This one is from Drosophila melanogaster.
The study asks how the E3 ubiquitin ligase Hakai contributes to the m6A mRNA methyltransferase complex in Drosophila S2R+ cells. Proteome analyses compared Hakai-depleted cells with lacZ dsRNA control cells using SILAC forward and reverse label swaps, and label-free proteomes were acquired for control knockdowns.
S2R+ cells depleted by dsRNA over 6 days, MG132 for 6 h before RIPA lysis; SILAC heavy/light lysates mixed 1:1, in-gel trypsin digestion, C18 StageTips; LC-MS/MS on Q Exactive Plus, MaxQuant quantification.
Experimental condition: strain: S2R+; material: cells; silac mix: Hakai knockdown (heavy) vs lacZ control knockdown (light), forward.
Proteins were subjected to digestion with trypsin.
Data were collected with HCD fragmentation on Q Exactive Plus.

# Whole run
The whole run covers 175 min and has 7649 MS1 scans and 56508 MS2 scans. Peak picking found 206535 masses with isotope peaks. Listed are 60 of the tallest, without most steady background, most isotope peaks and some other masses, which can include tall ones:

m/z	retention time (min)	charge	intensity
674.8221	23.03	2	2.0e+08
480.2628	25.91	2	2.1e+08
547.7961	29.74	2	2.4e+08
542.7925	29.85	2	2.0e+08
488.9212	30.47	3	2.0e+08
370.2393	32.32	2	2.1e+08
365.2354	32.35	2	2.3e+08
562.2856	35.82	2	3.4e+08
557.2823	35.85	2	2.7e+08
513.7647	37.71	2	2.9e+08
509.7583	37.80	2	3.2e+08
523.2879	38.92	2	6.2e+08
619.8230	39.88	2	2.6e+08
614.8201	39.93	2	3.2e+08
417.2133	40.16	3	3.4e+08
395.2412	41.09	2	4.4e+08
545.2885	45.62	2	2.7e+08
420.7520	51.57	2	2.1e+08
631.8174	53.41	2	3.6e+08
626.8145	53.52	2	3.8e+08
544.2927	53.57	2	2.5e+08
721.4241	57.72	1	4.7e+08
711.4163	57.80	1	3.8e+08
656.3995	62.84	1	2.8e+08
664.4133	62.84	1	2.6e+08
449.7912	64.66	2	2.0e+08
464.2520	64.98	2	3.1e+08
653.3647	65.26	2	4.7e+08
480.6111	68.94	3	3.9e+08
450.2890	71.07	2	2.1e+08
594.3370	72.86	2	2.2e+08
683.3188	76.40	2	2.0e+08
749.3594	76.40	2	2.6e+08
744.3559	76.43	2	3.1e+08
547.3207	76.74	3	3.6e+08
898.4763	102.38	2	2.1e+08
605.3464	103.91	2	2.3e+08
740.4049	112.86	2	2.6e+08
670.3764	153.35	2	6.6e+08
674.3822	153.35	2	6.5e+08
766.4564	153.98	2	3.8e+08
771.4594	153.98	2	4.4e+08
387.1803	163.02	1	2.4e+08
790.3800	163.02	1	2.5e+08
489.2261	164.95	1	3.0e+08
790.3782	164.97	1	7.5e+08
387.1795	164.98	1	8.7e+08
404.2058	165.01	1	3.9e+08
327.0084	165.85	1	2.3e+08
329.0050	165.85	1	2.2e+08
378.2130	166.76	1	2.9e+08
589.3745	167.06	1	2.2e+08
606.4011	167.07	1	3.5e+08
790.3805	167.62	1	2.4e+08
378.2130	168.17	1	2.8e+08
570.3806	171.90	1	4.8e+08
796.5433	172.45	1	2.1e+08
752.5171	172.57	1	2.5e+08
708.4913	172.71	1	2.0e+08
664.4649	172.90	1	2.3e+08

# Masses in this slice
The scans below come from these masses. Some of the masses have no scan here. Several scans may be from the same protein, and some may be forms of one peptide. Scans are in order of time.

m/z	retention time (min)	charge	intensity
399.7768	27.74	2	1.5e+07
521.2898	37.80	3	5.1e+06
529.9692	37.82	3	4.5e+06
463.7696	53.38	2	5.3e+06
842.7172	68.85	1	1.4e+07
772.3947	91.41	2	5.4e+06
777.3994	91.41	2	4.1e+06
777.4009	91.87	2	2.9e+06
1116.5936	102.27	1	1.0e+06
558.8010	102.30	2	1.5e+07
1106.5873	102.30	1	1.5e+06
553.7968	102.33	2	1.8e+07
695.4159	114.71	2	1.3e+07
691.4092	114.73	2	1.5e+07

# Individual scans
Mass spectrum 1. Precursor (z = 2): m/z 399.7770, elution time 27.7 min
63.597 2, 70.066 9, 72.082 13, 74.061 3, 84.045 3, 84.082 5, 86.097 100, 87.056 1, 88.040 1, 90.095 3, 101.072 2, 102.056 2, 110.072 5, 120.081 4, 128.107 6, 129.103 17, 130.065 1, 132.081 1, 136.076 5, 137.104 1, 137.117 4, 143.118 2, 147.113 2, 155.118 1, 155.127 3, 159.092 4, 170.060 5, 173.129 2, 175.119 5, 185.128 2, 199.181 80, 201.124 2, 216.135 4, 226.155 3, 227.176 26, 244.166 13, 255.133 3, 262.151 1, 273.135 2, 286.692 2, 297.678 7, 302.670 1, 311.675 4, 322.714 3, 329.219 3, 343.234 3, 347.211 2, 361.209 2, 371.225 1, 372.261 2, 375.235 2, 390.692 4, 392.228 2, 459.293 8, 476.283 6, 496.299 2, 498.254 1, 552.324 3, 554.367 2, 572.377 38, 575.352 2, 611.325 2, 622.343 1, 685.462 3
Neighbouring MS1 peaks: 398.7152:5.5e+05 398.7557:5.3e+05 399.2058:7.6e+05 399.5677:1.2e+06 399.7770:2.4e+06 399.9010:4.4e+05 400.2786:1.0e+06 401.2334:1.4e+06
Best candidate: LILSKPK (confidence 95%)
Peaks accounted for: y1 (147.113) | y2 (244.166) | y3 (372.261) | y4 (459.293) | y5 (572.377) | y5++ (286.692) | y6 (685.462) | y6++ (343.234) | b2 (227.176) | y1-H2O (129.103) | y2-H2O (226.155) | y5-H2O (554.367) | a2 (199.181) | LS-CO internal (173.129) | LS internal (201.124) | SK internal (216.135) | LSK internal (329.219) | P immonium (70.066) | K-NH3 immonium (84.082) | L/I immonium (86.097)

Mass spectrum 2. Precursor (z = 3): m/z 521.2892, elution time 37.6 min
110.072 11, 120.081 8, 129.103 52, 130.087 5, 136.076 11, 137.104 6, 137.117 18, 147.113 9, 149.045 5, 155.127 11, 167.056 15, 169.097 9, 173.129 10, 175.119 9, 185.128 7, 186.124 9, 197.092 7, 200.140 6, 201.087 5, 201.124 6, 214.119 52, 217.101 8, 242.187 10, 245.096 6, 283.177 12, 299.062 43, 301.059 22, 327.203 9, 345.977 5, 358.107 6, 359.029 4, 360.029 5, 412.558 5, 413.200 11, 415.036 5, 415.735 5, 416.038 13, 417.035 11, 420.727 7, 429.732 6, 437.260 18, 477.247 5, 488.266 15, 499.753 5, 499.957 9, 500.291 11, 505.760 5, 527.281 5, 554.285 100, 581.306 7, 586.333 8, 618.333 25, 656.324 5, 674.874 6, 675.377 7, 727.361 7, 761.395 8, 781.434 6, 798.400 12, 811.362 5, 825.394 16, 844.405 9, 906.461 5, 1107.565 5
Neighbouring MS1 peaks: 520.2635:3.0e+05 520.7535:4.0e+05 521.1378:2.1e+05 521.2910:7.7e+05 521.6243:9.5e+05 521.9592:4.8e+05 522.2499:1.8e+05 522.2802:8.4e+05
Best candidate: VNIKPGKPM(ox)TFASR (confidence 99%)
Peaks accounted for: y1 (175.119) | y5 (581.306) | y7 (825.394) | y7++ (413.200) | y8++ (477.247) | y9++ (505.760) | y10 (1107.565) | y10++ (554.285) | y11++ (618.333) | y11+++ (412.558) | y12++ (674.874) | y13+++ (488.266) | b2 (214.119) | b3 (327.203) | y7-CH4SO (761.395) | y11-CH4SO++ (586.333) | b2-NH3 (197.092) | a2 (186.124) | parent-CH4SO+++ (499.957) | parent++ (781.434) | KPG internal (283.177) | F immonium (120.081) | parent-CH4SO+++ isotope (500.291) | y12++ isotope (675.377)

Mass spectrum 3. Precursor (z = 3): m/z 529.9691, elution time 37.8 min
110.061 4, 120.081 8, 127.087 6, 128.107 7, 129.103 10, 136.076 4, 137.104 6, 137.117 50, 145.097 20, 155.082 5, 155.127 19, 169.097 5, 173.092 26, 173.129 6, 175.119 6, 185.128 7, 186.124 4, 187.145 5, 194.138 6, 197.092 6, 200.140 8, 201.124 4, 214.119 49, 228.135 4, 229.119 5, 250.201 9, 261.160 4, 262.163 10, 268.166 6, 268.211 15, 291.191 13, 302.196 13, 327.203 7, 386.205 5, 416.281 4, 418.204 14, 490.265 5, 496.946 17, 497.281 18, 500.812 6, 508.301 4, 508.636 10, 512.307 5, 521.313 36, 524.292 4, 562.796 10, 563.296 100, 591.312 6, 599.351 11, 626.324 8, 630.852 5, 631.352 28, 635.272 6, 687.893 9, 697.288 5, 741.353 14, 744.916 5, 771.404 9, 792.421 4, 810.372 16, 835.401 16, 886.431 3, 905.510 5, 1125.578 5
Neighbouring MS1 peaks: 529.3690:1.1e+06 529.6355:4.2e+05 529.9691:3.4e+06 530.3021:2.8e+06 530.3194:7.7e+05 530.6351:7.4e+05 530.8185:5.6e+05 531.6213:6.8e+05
Compared with scan 2, the neutral mass is about 26.04 Da heavier. Recurring here: scan 2's b2 and b3. Shifted by that mass, divided by the ion's charge: that scan's y11++ to 631.352, y12++ to 687.893, y13+++ to 496.946.
Best candidate: VNIK(+8)PGK(+8)PM(ox)TFASR(+10) (confidence 99%)
Peaks accounted for: y1 (185.128) | y4 (490.265) | y5 (591.312) | y7 (835.401) | y7++ (418.204) | y10 (1125.578) | y10++ (563.296) | y11++ (631.352) | y12++ (687.893) | y13++ (744.916) | y13+++ (496.946) | b2 (214.119) | b3 (327.203) | y7-CH4SO (771.404) | y7-CH4SO++ (386.205) | y11-CH4SO++ (599.351) | b2-NH3 (197.092) | a2 (186.124) | parent-CH4SO+++ (508.636) | parent-NH3+++ (524.292) | K(+8)PG internal (291.191) | F immonium (120.081) | y13+++ isotope (497.281)

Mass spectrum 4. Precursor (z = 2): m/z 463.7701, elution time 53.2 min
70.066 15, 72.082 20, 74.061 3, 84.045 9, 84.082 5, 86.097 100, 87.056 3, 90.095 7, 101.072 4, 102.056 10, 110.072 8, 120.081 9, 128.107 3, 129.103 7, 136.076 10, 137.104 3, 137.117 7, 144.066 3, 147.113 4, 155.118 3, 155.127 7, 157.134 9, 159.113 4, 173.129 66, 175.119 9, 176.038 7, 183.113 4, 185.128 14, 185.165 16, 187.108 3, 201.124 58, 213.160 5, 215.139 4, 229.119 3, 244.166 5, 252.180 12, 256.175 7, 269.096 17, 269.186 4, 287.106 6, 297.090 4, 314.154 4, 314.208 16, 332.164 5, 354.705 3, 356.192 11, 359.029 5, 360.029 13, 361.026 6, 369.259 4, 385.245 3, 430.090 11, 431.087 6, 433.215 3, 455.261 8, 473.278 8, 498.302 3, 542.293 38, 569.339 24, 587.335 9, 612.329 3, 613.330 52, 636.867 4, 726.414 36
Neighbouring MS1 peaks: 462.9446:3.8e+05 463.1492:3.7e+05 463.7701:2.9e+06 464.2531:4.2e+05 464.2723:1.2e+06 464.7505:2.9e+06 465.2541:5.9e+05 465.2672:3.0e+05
Best candidate: SLLASVGNR(+10) (confidence 99%)
Peaks accounted for: y1 (185.128) | y3 (356.192) | y4 (455.261) | y5 (542.293) | y6 (613.330) | y7 (726.414) | b2 (201.124) | b3 (314.208) | b4 (385.245) | y7-H2O++ (354.705) | b2-H2O (183.113) | a2 (173.129) | SV-CO internal (159.113) | SV internal (187.108) | V immonium (72.082) | L/I immonium (86.097) | N immonium (87.056)

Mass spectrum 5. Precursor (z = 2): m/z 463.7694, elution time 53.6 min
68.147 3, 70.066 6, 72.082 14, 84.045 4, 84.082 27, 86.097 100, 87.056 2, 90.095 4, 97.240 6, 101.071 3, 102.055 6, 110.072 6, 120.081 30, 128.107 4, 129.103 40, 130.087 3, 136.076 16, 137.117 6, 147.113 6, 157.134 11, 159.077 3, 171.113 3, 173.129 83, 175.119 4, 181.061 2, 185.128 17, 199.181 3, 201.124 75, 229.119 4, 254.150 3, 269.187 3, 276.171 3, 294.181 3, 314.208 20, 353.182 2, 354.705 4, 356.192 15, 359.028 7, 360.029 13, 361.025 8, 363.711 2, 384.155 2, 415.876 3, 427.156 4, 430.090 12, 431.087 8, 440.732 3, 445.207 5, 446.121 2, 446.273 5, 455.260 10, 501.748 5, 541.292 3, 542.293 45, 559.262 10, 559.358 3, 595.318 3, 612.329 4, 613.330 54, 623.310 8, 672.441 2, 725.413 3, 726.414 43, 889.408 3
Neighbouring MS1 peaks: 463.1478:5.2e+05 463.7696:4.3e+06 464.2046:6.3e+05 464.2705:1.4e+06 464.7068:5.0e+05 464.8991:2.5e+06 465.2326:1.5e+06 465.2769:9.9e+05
The same precursor as scan 4 and at about the same time. Shared peaks include scan 4's b2, b3, y1, y3, y4, y5, y6 and y7.
Best candidate: SLLASVGNR(+10) (confidence 99%)
Peaks accounted for: y1 (185.128) | y3 (356.192) | y4 (455.260) | y5 (542.293) | y6 (613.330) | y7 (726.414) | y7++ (363.711) | b2 (201.124) | b3 (314.208) | y6-H2O (595.318) | y7-H2O++ (354.705) | a2 (173.129) | AS internal (159.077) | V immonium (72.082) | L/I immonium (86.097) | N immonium (87.056)

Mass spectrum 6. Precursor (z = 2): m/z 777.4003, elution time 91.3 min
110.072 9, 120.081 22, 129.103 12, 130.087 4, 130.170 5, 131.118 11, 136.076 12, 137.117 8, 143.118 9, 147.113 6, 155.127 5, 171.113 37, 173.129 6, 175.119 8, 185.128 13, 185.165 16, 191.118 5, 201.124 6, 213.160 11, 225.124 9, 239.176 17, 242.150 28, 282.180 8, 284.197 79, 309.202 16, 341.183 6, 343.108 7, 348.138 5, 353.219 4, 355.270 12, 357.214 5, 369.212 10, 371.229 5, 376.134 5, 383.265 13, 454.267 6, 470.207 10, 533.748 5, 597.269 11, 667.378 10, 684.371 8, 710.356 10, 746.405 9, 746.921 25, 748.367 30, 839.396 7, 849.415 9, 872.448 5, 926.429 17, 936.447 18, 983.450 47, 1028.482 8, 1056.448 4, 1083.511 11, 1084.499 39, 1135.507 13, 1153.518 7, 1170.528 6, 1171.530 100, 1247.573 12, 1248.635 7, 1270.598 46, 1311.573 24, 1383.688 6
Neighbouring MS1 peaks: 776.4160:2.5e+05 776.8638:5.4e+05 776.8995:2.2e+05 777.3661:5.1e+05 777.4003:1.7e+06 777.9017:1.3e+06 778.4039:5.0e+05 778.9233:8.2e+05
Best candidate: VAIVSTGSELC(nem)SPR(+10) (confidence 99%)
Peaks accounted for: y1 (185.128) | y2 (282.180) | y3 (369.212) | y4 (597.269) | y5 (710.356) | y6 (839.396) | y7 (926.429) | y8 (983.450) | y9 (1084.499) | y10 (1171.530) | y11 (1270.598) | y12 (1383.688) | b2 (171.113) | b3 (284.197) | b4 (383.265) | y9-H2O++ (533.748) | y10-H2O (1153.518) | a2 (143.118) | a4 (355.270) | IV-CO internal (185.165) | IV internal (213.160) | AIVS internal (371.229)

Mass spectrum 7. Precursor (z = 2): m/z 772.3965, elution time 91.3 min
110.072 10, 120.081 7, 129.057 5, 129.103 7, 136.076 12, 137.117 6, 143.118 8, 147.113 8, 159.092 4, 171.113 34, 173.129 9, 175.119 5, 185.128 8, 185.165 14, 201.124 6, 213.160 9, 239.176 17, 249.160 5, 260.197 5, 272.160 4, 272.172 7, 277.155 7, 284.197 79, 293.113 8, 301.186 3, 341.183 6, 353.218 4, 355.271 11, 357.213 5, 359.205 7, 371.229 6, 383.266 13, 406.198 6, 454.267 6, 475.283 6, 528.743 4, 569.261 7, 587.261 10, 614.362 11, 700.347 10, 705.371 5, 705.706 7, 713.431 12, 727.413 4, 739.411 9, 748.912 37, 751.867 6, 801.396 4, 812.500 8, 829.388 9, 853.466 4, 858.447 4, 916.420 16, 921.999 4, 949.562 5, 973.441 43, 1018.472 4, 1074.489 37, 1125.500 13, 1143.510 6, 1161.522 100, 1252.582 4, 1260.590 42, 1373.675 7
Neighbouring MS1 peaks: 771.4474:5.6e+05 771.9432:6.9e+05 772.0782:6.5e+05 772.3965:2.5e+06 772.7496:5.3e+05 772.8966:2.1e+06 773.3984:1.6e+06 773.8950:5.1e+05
Against scan 6, the neutral mass is about 10.01 Da lighter. Recurring here: that scan's b2, b3 and b4. Shifted by that mass: that scan's y1 to 175.119, y2 to 272.172, y3 to 359.205, y4 to 587.261, y5 to 700.347.
Best candidate: VAIVSTGSELC(nem)SPR (confidence 99%)
Peaks accounted for: y1 (175.119) | y2 (272.172) | y3 (359.205) | y4 (587.261) | y5 (700.347) | y6 (829.388) | y7 (916.420) | y8 (973.441) | y9 (1074.489) | y10 (1161.522) | y11 (1260.590) | y12 (1373.675) | b2 (171.113) | b3 (284.197) | b4 (383.266) | y9-H2O++ (528.743) | y10-H2O (1143.510) | a2 (143.118) | a4 (355.271) | AI internal (185.128) | IV-CO internal (185.165) | IV internal (213.160) | AIVS internal (371.229)

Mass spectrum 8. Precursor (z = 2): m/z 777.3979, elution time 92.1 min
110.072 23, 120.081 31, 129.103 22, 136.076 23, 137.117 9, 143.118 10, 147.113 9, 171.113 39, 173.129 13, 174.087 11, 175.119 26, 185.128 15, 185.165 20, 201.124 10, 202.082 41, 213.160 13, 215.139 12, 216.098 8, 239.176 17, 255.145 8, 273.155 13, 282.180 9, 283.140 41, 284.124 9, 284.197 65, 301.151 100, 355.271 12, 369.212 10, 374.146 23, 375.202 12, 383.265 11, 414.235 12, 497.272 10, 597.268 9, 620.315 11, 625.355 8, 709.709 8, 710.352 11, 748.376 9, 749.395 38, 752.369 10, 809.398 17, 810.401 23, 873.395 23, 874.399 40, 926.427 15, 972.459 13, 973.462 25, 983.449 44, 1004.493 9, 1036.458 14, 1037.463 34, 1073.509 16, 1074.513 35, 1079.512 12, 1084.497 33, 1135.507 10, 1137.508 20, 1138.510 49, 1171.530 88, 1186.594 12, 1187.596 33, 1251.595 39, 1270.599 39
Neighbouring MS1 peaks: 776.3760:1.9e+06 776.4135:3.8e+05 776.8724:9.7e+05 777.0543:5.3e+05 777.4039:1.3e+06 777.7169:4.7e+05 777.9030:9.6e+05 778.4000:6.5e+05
Same precursor as scan 6. The peaks in common include that scan's y3, y4, y5, y7, y8, y9, y10 and y11.
Best candidate: VAIVSTGSELC(nem)SPR(+10) (confidence 99%)
Peaks accounted for: y1 (185.128) | y2 (282.180) | y3 (369.212) | y4 (597.268) | y5 (710.352) | y7 (926.427) | y8 (983.449) | y9 (1084.497) | y10 (1171.530) | y11 (1270.599) | b2 (171.113) | b3 (284.197) | b4 (383.265) | a2 (143.118) | a4 (355.271)

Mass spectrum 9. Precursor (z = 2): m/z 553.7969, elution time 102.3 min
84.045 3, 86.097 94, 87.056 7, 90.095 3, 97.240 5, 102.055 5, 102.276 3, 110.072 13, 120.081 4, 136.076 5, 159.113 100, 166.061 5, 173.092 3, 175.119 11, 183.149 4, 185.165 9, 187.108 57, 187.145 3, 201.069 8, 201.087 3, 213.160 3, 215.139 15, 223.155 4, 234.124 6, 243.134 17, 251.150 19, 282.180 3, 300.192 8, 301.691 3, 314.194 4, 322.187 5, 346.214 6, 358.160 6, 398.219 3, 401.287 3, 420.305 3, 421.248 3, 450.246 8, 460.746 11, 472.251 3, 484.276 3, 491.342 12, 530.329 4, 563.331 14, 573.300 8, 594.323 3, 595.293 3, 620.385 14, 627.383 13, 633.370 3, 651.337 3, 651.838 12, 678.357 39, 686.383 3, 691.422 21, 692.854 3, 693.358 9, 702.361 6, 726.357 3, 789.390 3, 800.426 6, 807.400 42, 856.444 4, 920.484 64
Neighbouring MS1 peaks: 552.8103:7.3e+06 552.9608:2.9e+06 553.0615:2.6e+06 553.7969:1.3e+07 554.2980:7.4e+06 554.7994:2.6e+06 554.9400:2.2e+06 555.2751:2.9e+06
Best candidate: SVLEDLQFR (confidence 99%)
Peaks accounted for: y1 (175.119) | y2 (322.187) | y3 (450.246) | y4 (563.331) | y5 (678.357) | y6 (807.400) | y7 (920.484) | y7++ (460.746) | b2 (187.108) | b3 (300.192) | y6-H2O (789.390) | b3-H2O (282.180) | a2 (159.113) | VL-CO internal (185.165) | VL internal (213.160) | LE-CO internal (215.139) | LE internal (243.134) | LED internal (358.160) | E-H2O immonium (84.045) | L/I immonium (86.097) | E immonium (102.055) | F immonium (120.081)

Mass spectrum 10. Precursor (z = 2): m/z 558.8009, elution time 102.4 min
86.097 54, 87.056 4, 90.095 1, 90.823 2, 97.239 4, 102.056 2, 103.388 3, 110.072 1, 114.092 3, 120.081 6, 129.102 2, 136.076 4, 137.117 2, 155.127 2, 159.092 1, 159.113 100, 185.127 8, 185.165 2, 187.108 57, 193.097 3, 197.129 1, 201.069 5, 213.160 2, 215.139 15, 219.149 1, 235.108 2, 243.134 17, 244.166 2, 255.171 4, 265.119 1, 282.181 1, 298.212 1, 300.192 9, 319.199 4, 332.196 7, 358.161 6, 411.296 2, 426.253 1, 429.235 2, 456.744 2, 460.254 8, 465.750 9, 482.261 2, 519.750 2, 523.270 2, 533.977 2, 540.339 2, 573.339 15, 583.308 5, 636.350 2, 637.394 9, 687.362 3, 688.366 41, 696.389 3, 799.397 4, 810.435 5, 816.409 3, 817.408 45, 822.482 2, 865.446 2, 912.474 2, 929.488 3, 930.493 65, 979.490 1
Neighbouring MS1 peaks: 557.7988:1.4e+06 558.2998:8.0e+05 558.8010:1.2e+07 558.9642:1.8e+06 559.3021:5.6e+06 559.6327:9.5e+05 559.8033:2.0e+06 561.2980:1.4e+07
Compared with scan 9, the neutral mass is about 10.01 Da heavier. Recurring here: that scan's b2 and b3. Moved by the same mass: scan 9's y1 to 185.127, y2 to 332.196, y3 to 460.254, y4 to 573.339, y5 to 688.366.
Best candidate: SVLEDLQFR(+10) (confidence 99%)
Peaks accounted for: y1 (185.127) | y2 (332.196) | y3 (460.254) | y4 (573.339) | y5 (688.366) | y6 (817.408) | y7 (930.493) | y7++ (465.750) | b2 (187.108) | b3 (300.192) | b4 (429.235) | y6-H2O (799.397) | y7-H2O (912.474) | y7-H2O++ (456.744) | b3-H2O (282.181) | a2 (159.113) | VL-CO internal (185.165) | VL internal (213.160) | LE-CO internal (215.139) | LE internal (243.134) | LED internal (358.161) | L/I immonium (86.097) | E immonium (102.056) | F immonium (120.081)

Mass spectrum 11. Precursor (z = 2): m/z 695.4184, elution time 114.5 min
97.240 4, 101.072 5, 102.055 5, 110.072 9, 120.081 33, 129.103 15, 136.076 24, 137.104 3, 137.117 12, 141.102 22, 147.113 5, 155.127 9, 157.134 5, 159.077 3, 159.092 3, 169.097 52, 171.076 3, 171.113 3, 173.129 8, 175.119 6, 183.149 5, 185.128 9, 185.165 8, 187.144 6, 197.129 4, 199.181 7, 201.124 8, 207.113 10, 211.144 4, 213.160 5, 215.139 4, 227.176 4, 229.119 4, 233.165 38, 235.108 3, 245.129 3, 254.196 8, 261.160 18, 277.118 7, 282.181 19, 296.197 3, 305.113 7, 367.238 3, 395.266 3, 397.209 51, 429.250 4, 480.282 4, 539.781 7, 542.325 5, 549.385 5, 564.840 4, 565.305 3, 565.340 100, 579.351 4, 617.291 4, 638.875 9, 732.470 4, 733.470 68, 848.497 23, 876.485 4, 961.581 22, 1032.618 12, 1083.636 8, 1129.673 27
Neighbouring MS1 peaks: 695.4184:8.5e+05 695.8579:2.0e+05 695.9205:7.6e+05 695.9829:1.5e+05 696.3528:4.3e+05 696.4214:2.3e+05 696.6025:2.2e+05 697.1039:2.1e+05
Best candidate: IFPALDPSPVVVK(+8) (confidence 99%)
Peaks accounted for: y1 (155.127) | y2 (254.196) | y5 (549.385) | y7 (733.470) | y7++ (367.238) | y8 (848.497) | y9 (961.581) | y10 (1032.618) | y11 (1129.673) | y11++ (565.340) | y12++ (638.875) | b2 (261.160) | b4 (429.250) | y1-H2O (137.117) | a2 (233.165) | PA-CO internal (141.102) | AL-CO internal (157.134) | PA internal (169.097) | AL internal (185.128) | PV internal (197.129) | LD-CO internal (201.124) | LD internal (229.119) | FP internal (245.129) | PAL internal (282.181) | PVV internal (296.197) | PVVV internal (395.266) | PALD internal (397.209) | PSPVV internal (480.282) | PSPVVV internal (579.351) | F immonium (120.081)

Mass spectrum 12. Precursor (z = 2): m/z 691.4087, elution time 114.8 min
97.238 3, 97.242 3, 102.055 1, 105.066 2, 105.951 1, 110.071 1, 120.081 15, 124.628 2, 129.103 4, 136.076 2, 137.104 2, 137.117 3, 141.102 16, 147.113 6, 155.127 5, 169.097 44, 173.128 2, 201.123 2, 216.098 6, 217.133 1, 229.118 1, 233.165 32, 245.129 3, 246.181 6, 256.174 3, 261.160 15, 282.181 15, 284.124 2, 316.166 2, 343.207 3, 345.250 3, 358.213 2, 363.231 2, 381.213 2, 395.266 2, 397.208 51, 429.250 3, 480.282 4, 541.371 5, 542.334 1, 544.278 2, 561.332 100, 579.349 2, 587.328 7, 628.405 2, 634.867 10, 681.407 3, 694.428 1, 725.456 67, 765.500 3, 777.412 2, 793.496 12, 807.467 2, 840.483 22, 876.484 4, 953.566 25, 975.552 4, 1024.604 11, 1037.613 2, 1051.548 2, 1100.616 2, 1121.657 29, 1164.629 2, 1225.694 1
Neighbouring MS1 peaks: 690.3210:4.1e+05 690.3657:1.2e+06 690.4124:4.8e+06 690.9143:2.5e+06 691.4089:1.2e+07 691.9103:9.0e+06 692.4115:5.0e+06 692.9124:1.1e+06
Compared with scan 11, this peptide measures about 8.02 Da lighter. Shared peaks include scan 11's b2 and b4. Moved by the same mass, divided by the ion's charge: that scan's y1 to 147.113, y2 to 246.181, y5 to 541.371, y7 to 725.456, y7++ to 363.231.
Best candidate: IFPALDPSPVVVK (confidence 99%)
Peaks accounted for: y1 (147.113) | y2 (246.181) | y3 (345.250) | y5 (541.371) | y6 (628.405) | y7 (725.456) | y7++ (363.231) | y8 (840.483) | y9 (953.566) | y10 (1024.604) | y11 (1121.657) | y11++ (561.332) | y12++ (634.867) | b2 (261.160) | b3 (358.213) | b4 (429.250) | b5 (542.334) | y1-H2O (129.103) | a2 (233.165) | PA-CO internal (141.102) | PA internal (169.097) | LD-CO internal (201.123) | FP-CO internal (217.133) | LD internal (229.118) | FP internal (245.129) | PAL internal (282.181) | FPA internal (316.166) | PSPV internal (381.213) | PVVV internal (395.266) | PALD internal (397.208) | PSPVV internal (480.282) | PSPVVV internal (579.349) | F immonium (120.081)

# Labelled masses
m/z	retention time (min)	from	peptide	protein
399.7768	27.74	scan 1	LILSKPK	cin
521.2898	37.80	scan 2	VNIKPGKPM(ox)TFASR	cin
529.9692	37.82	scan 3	VNIK(+8)PGK(+8)PM(ox)TFASR(+10)	cin
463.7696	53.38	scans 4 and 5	SLLASVGNR(+10)	cin
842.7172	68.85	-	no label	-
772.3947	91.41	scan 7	VAIVSTGSELC(nem)SPR	cin
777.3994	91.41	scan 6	VAIVSTGSELC(nem)SPR(+10)	cin
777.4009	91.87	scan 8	VAIVSTGSELC(nem)SPR(+10)	cin
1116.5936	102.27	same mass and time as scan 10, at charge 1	SVLEDLQFR(+10)	cin
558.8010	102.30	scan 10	SVLEDLQFR(+10)	cin
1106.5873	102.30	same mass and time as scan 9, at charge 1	SVLEDLQFR	cin
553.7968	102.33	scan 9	SVLEDLQFR	cin
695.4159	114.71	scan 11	IFPALDPSPVVVK(+8)	cin
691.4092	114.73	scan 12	IFPALDPSPVVVK	cin

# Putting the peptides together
- Scans 1, 2, 3, 4, 5, 6, 7, 8, 9, 10, 11 and 12: 6 peptides of Molybdenum cofactor synthesis protein cinnamon (cin, P39205). These scans cover residues 336-378, 448-456 and 462-475 of its 601 residues.